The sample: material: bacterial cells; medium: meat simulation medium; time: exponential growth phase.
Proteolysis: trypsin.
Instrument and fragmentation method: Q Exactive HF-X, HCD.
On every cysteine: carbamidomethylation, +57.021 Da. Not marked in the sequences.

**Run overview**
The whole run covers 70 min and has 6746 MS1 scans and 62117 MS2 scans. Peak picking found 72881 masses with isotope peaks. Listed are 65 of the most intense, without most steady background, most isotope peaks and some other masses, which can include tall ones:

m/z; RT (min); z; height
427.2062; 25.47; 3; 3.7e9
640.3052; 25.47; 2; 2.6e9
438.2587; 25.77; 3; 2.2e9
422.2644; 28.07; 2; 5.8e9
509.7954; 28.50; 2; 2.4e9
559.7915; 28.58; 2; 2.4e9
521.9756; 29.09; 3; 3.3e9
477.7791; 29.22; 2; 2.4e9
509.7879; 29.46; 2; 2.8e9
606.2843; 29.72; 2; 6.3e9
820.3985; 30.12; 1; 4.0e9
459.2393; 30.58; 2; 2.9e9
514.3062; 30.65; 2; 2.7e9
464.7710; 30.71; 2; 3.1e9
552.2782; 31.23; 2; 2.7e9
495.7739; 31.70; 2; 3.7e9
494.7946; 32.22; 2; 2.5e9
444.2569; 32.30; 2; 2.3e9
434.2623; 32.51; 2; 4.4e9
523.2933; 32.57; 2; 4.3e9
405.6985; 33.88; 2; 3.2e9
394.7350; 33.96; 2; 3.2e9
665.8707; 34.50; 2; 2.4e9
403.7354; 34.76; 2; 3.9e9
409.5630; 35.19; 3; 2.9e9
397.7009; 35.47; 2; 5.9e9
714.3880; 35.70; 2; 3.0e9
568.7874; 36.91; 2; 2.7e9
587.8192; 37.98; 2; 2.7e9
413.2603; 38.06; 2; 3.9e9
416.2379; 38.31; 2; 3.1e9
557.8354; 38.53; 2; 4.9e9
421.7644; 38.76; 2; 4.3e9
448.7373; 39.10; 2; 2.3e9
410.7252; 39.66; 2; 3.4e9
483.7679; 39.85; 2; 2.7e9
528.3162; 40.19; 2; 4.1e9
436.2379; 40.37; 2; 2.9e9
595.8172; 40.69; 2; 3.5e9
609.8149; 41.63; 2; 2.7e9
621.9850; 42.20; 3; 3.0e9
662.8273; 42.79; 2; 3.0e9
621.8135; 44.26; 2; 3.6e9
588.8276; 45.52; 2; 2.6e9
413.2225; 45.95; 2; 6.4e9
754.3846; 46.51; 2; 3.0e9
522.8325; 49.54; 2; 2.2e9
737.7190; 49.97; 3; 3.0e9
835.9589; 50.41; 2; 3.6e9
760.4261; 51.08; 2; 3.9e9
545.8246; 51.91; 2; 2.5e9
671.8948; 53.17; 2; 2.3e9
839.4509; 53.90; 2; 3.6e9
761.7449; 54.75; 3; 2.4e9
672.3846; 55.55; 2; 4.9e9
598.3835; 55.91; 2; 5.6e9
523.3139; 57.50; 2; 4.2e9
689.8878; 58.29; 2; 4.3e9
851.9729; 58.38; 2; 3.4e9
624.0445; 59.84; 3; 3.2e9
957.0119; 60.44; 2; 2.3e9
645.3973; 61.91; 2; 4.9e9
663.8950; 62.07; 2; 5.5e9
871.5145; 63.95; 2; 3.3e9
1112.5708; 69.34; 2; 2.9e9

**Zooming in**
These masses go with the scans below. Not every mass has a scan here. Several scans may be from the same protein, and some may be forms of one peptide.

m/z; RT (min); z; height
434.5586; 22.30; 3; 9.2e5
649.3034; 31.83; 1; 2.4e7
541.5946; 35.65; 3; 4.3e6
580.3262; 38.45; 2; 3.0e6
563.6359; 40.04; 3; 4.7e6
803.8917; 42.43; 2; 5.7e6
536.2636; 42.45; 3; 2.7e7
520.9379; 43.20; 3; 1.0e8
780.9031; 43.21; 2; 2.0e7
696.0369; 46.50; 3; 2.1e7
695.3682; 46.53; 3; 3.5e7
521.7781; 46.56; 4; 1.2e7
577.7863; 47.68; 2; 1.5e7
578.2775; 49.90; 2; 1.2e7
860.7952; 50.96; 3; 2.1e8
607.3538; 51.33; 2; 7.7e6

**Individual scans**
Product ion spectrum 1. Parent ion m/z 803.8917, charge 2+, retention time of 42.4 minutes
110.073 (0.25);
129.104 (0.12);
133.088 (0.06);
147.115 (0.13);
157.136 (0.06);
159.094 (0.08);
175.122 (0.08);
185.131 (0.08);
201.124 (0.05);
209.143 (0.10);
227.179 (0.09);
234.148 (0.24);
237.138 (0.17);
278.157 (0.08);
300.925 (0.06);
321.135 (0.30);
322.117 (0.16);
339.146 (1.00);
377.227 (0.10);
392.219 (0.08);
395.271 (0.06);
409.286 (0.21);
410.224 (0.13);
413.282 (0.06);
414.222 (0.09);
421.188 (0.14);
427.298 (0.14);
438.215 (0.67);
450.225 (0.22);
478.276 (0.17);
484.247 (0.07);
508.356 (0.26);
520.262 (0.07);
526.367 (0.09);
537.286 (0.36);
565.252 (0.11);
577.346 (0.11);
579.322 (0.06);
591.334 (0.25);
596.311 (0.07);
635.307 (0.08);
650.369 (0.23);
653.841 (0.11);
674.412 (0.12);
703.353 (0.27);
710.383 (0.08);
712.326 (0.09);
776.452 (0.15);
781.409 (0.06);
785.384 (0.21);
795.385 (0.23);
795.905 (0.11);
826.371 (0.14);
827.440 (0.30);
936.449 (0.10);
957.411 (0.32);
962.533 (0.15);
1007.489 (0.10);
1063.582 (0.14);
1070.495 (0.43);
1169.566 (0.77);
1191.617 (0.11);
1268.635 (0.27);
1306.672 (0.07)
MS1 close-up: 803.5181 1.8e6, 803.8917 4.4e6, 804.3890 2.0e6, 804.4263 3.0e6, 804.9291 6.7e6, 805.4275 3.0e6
Rank 1: SNHVVIMNFDSESK
Est. probability: 99%
Labelled peaks:
  110.073 imm(H)
  129.104 y1-H2O
  147.115 y1
  209.143 int(HV-CO)
  234.148 y2
  237.138 int(HV)
  321.135 b3-H2O
  322.117 b3-NH3
  339.146 b3
  421.188 b4-NH3
  438.215 b4
  450.225 y4
  520.262 b5-NH3
  537.286 b5
  565.252 y5
  650.369 b6
  703.353 y12^2
  712.326 y6
  781.409 b7
  795.385 parent-NH3^2
  826.371 y7
  957.411 y8
  1070.495 y9
  1169.566 y10
  1268.635 y11
Probable second peptide in the scan: TSINETWGKPAFTR/2 at m/z 804.43, with y1 175.122, y5 591.334, y7 776.452, y8 962.533, y9 1063.582, y11 1306.672

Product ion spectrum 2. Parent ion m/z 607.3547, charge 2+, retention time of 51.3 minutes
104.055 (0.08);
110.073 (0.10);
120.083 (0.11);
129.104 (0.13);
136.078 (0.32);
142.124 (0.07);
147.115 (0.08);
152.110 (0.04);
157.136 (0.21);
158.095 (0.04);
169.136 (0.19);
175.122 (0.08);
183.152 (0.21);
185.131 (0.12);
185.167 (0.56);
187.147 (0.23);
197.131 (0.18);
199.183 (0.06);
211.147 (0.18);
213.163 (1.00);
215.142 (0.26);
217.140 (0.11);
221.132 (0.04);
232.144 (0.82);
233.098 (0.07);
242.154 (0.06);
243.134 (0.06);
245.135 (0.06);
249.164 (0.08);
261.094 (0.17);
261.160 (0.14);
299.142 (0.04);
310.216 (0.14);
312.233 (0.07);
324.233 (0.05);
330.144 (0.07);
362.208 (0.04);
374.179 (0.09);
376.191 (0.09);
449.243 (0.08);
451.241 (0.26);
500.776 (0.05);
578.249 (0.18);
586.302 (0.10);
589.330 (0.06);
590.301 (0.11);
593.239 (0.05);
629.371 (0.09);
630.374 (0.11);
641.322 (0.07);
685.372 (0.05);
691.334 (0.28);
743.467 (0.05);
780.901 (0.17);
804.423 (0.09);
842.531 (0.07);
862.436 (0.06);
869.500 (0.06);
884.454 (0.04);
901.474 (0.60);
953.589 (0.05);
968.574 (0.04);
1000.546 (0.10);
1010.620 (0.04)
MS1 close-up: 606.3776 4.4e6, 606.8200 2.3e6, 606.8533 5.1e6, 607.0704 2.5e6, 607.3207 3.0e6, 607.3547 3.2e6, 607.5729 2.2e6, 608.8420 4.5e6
Rank 1: no confident match

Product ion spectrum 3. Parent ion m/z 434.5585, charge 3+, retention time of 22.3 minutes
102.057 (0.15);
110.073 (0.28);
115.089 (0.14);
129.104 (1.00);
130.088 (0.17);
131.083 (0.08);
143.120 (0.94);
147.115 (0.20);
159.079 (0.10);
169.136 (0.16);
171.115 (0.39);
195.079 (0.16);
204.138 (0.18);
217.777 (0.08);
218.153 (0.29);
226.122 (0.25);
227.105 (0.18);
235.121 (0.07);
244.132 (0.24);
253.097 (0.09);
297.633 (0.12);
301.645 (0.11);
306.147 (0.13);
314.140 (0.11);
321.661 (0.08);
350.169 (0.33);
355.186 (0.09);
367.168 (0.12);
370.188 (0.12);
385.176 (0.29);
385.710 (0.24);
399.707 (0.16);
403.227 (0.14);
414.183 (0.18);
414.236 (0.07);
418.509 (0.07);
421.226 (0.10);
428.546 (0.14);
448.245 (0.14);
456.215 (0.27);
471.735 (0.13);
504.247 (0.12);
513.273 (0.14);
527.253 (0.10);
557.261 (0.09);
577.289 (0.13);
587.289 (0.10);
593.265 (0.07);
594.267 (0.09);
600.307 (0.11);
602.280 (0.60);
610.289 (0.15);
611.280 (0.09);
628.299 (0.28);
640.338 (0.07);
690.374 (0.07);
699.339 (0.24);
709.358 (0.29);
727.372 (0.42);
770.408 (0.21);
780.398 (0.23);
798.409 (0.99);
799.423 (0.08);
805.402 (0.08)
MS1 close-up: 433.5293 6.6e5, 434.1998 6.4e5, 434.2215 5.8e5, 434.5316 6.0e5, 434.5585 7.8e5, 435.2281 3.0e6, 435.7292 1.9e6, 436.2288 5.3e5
Rank 1: KTEHDLETEAK as its M+1 isotope
Est. probability: 98%
Labelled peaks:
  102.057 imm(E)
  110.073 imm(H)
  129.104 y1-H2O
  130.088 y1-NH3
  147.115 y1
  218.153 y2
  297.633 b5-NH3^2
  306.147 b5^2
  428.546 parent-NH3^3
  448.245 y4
  471.735 y8^2
  527.253 y9-H2O^2
  577.289 y5
  611.280 b5
  690.374 y6
  805.402 y7

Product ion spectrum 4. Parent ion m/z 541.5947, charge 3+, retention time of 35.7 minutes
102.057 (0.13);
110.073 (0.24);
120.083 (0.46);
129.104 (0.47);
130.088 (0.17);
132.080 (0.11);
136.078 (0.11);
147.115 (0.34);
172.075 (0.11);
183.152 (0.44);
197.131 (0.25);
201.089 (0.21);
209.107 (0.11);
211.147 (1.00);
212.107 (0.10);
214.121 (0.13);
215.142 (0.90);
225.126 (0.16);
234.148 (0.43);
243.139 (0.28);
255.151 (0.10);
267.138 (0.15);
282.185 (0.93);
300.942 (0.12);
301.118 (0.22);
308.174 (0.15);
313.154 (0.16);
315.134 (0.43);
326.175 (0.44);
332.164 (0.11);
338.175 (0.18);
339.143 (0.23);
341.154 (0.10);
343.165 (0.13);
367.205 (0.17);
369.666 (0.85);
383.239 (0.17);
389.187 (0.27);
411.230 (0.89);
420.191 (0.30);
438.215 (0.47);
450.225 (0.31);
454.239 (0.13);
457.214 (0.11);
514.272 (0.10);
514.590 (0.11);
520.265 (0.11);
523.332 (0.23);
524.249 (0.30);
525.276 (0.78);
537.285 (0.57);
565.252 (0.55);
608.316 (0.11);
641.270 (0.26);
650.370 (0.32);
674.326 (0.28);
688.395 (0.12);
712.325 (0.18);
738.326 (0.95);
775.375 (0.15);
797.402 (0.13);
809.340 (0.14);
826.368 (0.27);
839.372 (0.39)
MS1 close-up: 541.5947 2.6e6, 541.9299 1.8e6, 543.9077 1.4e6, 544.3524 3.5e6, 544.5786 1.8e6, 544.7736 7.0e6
Compared with scan 1, this peptide measures about 15.99 Da heavier. Recurring here: scan 1's b5, b6, y1, y2, y4, y5, y6 and y7. Shifted by that mass: scan 1's b7 to 797.402.
Rank 1: SNHVVIM[+15.9949]NFDSESK
Est. probability: 99%
Labelled peaks:
  102.057 imm(E)
  110.073 imm(H)
  120.083 imm(F)
  129.104 y1-H2O
  130.088 y1-NH3
  147.115 y1
  234.148 y2
  339.143 b3
  438.215 b4
  450.225 y4
  537.285 b5
  565.252 y5
  650.370 b6
  712.325 y6
  797.402 b7
  809.340 y7-NH3
  826.368 y7

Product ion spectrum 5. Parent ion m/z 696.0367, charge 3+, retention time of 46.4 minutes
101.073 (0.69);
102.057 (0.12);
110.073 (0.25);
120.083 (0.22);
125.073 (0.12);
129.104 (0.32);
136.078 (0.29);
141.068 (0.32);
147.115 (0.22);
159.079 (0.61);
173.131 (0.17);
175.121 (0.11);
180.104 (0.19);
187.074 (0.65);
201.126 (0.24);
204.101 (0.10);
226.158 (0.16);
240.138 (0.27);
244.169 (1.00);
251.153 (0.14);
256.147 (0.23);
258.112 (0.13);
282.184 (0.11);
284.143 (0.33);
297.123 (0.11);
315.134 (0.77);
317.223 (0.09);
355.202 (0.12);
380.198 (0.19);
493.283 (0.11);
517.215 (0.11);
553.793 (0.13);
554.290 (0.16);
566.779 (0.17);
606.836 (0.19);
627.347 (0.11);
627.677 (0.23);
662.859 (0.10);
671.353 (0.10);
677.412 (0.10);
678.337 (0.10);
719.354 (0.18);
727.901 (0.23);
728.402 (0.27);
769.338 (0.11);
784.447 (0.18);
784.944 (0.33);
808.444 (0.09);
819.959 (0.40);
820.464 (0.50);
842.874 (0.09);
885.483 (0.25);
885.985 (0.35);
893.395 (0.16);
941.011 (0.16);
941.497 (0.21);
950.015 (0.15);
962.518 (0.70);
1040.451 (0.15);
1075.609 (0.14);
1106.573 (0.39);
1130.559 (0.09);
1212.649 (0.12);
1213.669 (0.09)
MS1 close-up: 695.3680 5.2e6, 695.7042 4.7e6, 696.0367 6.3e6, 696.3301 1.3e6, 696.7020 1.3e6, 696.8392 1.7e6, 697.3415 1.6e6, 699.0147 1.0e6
Rank 1: GEQMAILEHLPNHQLEPK as its M+2 isotope
Est. probability: 98%
Labelled peaks:
  101.073 imm(Q)
  102.057 imm(E)
  110.073 imm(H)
  129.104 y1-H2O
  147.115 y1
  159.079 a2
  187.074 b2
  226.158 y2-H2O
  244.169 y2
  251.153 int(HL)
  258.112 int(EQ)
  297.123 b3-H2O
  315.134 b3
  355.202 y3-H2O
  380.198 int(LEH)
  493.283 int(ILEH)
  517.215 b5
  606.836 y10^2
  671.353 y11^2
  719.354 int(PNHQLE)
  727.901 y12^2
  728.402 y12^2 13C
  784.447 y13^2
  784.944 y13^2 13C
  819.959 y14^2
  820.464 y14^2 13C
  885.483 y15^2
  885.985 y15^2 13C
  962.518 y8
  1075.609 y9

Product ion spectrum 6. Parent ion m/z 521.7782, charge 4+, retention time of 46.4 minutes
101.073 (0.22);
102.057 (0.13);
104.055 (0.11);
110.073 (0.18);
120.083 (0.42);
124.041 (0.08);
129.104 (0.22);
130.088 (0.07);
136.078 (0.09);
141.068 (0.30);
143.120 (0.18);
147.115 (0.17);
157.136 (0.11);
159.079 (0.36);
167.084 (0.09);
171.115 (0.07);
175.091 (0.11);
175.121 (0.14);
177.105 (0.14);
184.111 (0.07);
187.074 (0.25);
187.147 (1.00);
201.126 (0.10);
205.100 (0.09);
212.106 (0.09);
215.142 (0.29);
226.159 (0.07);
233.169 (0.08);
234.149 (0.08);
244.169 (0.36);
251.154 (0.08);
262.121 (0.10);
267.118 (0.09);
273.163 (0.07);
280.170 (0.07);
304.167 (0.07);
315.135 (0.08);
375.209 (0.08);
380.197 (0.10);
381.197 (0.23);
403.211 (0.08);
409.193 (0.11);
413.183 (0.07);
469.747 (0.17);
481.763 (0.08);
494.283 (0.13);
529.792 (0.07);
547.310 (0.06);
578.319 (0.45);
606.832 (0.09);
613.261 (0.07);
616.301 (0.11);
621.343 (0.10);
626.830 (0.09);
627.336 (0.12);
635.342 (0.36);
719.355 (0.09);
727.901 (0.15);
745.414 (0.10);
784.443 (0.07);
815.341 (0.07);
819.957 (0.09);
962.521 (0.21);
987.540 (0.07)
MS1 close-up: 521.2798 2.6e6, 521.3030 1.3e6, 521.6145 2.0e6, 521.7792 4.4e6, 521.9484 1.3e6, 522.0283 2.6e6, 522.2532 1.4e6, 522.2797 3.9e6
Rank 1: GEQMAILEHLPNHQLEPK
Est. probability: 99%
Labelled peaks:
  101.073 imm(Q)
  102.057 imm(E)
  104.055 imm(M)
  110.073 imm(H)
  129.104 y1-H2O
  130.088 y1-NH3
  147.115 y1
  159.079 a2
  187.074 b2
  226.159 y2-H2O
  244.169 y2
  315.135 b3
  380.197 int(LEH)
  481.763 y8^2
  529.792 y9-NH3^2
  606.832 y10^2
  719.355 int(PNHQLE)
  727.901 y12^2
  784.443 y13^2
  819.957 y14^2
  962.521 y8

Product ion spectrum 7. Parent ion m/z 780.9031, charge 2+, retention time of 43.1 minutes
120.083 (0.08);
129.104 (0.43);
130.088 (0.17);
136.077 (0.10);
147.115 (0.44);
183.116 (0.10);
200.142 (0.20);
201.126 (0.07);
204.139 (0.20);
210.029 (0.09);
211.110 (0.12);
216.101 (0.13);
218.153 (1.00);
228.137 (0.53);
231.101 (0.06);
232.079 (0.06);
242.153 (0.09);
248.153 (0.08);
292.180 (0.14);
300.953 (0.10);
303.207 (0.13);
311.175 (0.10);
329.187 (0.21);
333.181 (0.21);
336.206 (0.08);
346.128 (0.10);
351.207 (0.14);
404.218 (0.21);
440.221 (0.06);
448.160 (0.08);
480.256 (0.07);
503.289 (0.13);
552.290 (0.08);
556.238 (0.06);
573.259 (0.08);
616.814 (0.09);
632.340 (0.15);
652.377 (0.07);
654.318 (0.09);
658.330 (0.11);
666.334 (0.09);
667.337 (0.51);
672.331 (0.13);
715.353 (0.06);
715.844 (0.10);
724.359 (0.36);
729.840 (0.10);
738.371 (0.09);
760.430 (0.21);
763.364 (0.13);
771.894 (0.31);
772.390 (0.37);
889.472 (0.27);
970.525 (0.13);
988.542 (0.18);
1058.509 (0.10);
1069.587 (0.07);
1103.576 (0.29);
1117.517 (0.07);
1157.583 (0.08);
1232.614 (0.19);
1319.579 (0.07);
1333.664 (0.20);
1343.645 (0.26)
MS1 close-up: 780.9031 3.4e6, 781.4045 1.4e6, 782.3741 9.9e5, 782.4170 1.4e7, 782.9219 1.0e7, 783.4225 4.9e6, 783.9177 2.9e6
Rank 1: LNTEDVEKEVADAK
Est. probability: 99%
Labelled peaks:
  129.104 y1-H2O
  130.088 y1-NH3
  147.115 y1
  200.142 a2
  201.126 y2-NH3
  211.110 b2-NH3
  216.101 int(NT)
  218.153 y2
  228.137 b2
  231.101 int(TE)
  311.175 b3-H2O
  329.187 b3
  333.181 y3
  346.128 int(TED)
  404.218 y4
  440.221 b4-H2O
  503.289 y5
  552.290 y10^2
  556.238 b5-NH3
  573.259 b5
  616.814 y11^2
  632.340 y6
  654.318 b6-H2O
  658.330 y12-H2O^2
  667.337 y12^2
  672.331 b6
  715.353 y13-H2O^2
  715.844 y13-NH3^2
  724.359 y13^2
  760.430 y7
  771.894 parent-H2O^2
  772.390 parent-NH3^2
  889.472 y8
  970.525 y9-H2O
  988.542 y9
  1058.509 b9
  1103.576 y10
  1157.583 b10
  1232.614 y11
  1333.664 y12
  1343.645 b12

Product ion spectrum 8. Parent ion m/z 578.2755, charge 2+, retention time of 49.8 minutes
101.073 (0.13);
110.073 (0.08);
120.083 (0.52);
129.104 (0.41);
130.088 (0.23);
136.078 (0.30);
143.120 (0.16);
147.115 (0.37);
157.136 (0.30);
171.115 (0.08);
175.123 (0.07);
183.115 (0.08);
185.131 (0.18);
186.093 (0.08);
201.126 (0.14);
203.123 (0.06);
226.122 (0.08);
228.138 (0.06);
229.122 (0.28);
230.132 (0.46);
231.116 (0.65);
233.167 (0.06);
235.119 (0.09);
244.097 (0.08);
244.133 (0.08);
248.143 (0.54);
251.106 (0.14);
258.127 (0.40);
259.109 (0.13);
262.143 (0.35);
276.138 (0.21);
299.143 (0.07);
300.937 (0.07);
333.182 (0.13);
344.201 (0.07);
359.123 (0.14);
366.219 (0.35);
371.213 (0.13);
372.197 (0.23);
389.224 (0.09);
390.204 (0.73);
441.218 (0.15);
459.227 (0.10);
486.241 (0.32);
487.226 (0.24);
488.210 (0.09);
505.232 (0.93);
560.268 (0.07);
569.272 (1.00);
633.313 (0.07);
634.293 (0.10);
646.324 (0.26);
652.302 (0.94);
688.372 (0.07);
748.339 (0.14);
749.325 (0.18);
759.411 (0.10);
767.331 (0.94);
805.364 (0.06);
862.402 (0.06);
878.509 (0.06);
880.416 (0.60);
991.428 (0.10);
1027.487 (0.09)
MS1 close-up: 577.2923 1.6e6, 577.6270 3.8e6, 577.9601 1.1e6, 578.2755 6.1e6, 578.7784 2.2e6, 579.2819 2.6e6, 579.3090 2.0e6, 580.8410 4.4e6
Rank 1: QFLDFN[+0.9840]GADK
Est. probability: 99%
Labelled peaks:
  101.073 a1
  120.083 imm(F)
  129.104 y1-H2O
  130.088 y1-NH3
  147.115 y1
  201.126 int(LD-CO)
  229.122 int(LD)
  244.097 int(N[+0.9840]GA)
  244.133 y2-H2O
  248.143 a2
  258.127 b2-H2O
  259.109 b2-NH3
  262.143 y2
  276.138 b2
  333.182 y3
  359.123 int(N[+0.9840]GAD)
  371.213 b3-H2O
  372.197 b3-NH3
  389.224 b3
  390.204 y4
  486.241 b4-H2O
  487.226 b4-NH3
  488.210 y5-NH3
  505.232 y5
  569.272 parent-H2O^2
  633.313 b5-H2O
  634.293 b5-NH3
  652.302 y6
  748.339 b6-H2O
  749.325 b6-NH3
  767.331 y7
  805.364 b7-H2O
  862.402 y8-H2O
  880.416 y8
  991.428 b9-H2O
  1027.487 y9

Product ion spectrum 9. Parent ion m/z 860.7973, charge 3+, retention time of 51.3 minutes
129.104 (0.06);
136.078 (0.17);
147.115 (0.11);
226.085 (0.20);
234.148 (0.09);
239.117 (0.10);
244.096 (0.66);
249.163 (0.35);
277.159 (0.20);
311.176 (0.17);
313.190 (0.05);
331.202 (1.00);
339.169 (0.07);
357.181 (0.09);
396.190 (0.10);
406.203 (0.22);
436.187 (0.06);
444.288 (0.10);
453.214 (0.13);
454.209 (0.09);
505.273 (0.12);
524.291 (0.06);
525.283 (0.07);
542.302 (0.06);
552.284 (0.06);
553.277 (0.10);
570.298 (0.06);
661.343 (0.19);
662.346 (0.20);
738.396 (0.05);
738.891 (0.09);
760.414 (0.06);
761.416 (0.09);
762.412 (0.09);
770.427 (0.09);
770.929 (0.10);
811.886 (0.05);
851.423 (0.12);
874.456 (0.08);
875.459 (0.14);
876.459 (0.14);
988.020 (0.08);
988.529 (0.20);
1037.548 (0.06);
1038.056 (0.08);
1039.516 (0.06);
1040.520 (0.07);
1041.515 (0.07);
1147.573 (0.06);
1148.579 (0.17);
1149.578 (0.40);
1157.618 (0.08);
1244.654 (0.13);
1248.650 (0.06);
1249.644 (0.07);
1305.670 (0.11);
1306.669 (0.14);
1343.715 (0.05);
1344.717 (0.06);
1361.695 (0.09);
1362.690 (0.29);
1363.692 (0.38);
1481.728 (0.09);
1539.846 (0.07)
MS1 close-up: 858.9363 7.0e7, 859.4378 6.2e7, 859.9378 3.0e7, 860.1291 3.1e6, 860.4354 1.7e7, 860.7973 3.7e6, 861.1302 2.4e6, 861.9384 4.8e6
Rank 1: none found

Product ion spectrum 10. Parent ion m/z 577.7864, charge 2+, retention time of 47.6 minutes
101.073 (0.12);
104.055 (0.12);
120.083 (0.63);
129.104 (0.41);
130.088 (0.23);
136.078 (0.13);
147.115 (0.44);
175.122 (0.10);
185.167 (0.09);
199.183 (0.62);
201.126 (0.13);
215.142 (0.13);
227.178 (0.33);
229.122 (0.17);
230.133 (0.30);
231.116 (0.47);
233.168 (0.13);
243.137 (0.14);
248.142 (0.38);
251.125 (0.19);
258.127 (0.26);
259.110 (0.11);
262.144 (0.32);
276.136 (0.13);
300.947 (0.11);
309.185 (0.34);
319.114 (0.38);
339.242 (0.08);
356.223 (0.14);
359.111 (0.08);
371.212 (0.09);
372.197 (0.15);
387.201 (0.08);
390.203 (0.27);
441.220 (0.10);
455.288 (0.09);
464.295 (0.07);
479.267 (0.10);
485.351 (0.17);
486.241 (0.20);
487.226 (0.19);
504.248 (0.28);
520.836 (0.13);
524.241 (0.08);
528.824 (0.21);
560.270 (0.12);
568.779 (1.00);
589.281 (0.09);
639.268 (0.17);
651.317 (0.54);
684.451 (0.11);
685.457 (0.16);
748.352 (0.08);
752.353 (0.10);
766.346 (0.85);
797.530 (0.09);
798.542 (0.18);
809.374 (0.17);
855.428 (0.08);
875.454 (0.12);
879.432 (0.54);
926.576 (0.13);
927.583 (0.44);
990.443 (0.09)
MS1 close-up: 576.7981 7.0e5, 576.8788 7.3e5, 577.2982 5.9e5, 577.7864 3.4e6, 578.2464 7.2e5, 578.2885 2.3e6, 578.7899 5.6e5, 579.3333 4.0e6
Compared with scan 8, the neutral mass is about 0.98 Da lighter. Recurring here: that scan's b2, y1, y2 and y4. Moved by the same mass: that scan's y7 to 766.346, y8 to 879.432.
Rank 1: QFLDFNGADK
Est. probability: 99%
Labelled peaks:
  101.073 a1
  120.083 imm(F)
  129.104 y1-H2O
  130.088 y1-NH3
  147.115 y1
  201.126 int(LD-CO)
  229.122 int(LD)
  248.142 a2
  258.127 b2-H2O
  259.110 b2-NH3
  262.144 y2
  276.136 b2
  371.212 b3-H2O
  372.197 b3-NH3
  390.203 y4
  486.241 b4-H2O
  487.226 b4-NH3
  504.248 b4
  568.779 parent-H2O^2
  651.317 b5
  766.346 y7
  879.432 y8
  990.443 b9-H2O

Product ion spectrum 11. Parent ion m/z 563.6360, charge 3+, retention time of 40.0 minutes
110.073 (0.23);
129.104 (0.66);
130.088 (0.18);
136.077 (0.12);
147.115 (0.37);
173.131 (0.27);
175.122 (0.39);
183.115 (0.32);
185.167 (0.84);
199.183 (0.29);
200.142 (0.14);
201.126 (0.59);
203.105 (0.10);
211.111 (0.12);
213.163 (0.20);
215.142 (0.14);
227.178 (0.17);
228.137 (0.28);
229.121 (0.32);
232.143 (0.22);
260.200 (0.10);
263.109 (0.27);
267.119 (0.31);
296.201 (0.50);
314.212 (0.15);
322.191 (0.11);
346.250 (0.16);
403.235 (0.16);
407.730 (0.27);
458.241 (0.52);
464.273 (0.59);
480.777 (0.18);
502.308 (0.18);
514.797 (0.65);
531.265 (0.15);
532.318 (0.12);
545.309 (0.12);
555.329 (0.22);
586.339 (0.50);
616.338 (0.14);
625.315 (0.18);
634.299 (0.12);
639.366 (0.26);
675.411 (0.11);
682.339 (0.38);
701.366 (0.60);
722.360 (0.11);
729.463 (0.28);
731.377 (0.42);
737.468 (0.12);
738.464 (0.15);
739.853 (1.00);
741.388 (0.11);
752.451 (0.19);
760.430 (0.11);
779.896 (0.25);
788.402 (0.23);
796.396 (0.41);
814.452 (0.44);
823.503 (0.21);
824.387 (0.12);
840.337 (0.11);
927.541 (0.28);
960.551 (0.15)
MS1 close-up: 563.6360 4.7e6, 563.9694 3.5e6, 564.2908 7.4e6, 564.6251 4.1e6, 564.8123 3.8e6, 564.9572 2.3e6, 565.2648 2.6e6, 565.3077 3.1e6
Against scan 7, the neutral mass is about 128.09 Da heavier. Recurring here: that scan's b2 and y1. Moved by the same mass, divided by the ion's charge: scan 7's y2 to 346.250 (y3 here), y4 to 532.318 (y5 here), y6 to 760.430 (y7 here), y10^2 to 616.338 (y11^2 here), y12^2 to 731.377 (y13^2 here).
Rank 1: LNTEDVEKEVADAKK
Est. probability: 90%
Labelled peaks:
  129.104 y1-H2O
  130.088 y1-NH3
  147.115 y1
  200.142 a2
  211.111 b2-NH3
  228.137 b2
  346.250 y3
  532.318 y5
  616.338 y11^2
  731.377 y13^2
  760.430 y7
  779.896 y14-NH3^2
  788.402 y14^2
Probable second peptide in the scan: VLDNCEHALHVLDR/3 at m/z 564.29, with y1 175.122, b2 213.163, y3 403.235, y4 502.308, y5 639.366, y6 752.451, y8 960.551

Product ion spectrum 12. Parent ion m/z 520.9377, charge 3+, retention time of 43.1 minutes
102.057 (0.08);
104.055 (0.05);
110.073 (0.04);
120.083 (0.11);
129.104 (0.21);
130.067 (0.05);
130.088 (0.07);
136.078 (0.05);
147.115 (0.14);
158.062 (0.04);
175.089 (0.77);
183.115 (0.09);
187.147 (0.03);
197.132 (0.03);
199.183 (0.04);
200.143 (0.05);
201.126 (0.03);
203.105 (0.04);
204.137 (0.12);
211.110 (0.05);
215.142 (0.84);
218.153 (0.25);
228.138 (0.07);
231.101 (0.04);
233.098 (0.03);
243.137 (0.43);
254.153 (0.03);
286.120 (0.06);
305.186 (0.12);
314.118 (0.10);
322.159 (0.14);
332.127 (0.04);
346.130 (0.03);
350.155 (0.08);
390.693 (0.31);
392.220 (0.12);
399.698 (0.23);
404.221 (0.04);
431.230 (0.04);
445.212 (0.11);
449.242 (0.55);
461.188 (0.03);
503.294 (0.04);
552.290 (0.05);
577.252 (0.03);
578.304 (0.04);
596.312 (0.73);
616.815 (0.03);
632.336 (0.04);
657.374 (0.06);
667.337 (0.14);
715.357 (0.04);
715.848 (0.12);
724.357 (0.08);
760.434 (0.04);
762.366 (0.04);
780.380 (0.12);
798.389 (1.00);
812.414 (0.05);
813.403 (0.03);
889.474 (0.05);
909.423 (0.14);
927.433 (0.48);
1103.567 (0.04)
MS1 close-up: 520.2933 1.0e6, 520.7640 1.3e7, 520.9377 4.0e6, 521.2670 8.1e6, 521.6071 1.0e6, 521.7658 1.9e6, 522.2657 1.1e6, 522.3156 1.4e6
The same neutral mass as scan 7, at another charge and at about the same time. The peaks in common include scan 7's y6, y7, y8, y10, y10^2, y11^2, y12^2 and y13^2.
Rank 1: LNTEDVEKEVADAK
Est. probability: 99%
Labelled peaks:
  102.057 imm(E)
  129.104 y1-H2O
  130.088 y1-NH3
  147.115 y1
  200.143 a2
  201.126 y2-NH3
  211.110 b2-NH3
  218.153 y2
  228.138 b2
  404.221 y4
  503.294 y5
  552.290 y10^2
  616.815 y11^2
  632.336 y6
  667.337 y12^2
  715.357 y13-H2O^2
  715.848 y13-NH3^2
  724.357 y13^2
  760.434 y7
  889.474 y8
  1103.567 y10

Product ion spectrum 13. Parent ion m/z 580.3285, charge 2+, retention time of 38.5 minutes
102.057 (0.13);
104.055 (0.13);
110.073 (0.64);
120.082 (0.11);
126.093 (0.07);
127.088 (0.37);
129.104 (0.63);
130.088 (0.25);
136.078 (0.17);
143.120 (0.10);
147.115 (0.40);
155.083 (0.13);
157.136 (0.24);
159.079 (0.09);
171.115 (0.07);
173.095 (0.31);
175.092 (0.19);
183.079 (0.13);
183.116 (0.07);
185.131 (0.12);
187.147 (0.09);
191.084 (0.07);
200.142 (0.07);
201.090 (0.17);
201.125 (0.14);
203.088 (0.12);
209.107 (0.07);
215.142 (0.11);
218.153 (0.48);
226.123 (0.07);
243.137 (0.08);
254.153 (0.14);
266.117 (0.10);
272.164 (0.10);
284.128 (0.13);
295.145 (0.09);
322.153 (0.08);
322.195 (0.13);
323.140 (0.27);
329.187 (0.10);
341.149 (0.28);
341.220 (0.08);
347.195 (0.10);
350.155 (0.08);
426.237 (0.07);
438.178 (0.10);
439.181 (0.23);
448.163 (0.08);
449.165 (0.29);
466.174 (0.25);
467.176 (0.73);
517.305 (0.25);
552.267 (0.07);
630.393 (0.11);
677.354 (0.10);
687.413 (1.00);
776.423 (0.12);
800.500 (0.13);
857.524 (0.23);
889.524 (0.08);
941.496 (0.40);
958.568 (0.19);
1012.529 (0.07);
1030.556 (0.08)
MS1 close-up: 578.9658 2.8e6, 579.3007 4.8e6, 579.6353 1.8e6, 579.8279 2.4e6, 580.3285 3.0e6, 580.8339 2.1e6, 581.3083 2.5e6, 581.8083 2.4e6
Rank 1: not identified

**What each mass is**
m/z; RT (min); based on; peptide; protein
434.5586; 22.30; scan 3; KTEHDLETEAK as its M+1 isotope; DUF1269 domain-containing protein (A0A2R8A2K2)
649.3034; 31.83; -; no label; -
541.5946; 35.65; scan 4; SNHVVIM[+15.9949]NFDSESK; DUF1269 domain-containing protein (A0A2R8A2K2)
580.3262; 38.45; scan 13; no label; -
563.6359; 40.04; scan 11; LNTEDVEKEVADAKK; DUF1269 domain-containing protein (A0A2R8A2K2)
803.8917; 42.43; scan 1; SNHVVIMNFDSESK; DUF1269 domain-containing protein (A0A2R8A2K2)
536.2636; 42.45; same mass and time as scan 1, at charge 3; SNHVVIMNFDSESK; DUF1269 domain-containing protein (A0A2R8A2K2)
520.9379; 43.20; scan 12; LNTEDVEKEVADAK; DUF1269 domain-containing protein (A0A2R8A2K2)
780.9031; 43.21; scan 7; LNTEDVEKEVADAK; DUF1269 domain-containing protein (A0A2R8A2K2)
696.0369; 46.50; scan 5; GEQMAILEHLPNHQLEPK as its M+2 isotope; DUF1269 domain-containing protein (A0A2R8A2K2)
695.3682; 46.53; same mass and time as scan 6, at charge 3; GEQMAILEHLPNHQLEPK; DUF1269 domain-containing protein (A0A2R8A2K2)
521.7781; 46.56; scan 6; GEQMAILEHLPNHQLEPK; DUF1269 domain-containing protein (A0A2R8A2K2)
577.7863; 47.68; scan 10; QFLDFNGADK; DUF1269 domain-containing protein (A0A2R8A2K2)
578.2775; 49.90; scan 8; QFLDFN[+0.9840]GADK; DUF1269 domain-containing protein (A0A2R8A2K2)
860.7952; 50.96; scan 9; no label; -
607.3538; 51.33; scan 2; no label; -

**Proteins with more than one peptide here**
- Scans 1, 3, 4, 5, 6, 7, 8, 10, 11 and 12: 6 peptides of DUF1269 domain-containing protein (CKN69_02115, A0A2R8A2K2). These scans cover residues 2-15, 34-61 and 148-172 of its 180 residues.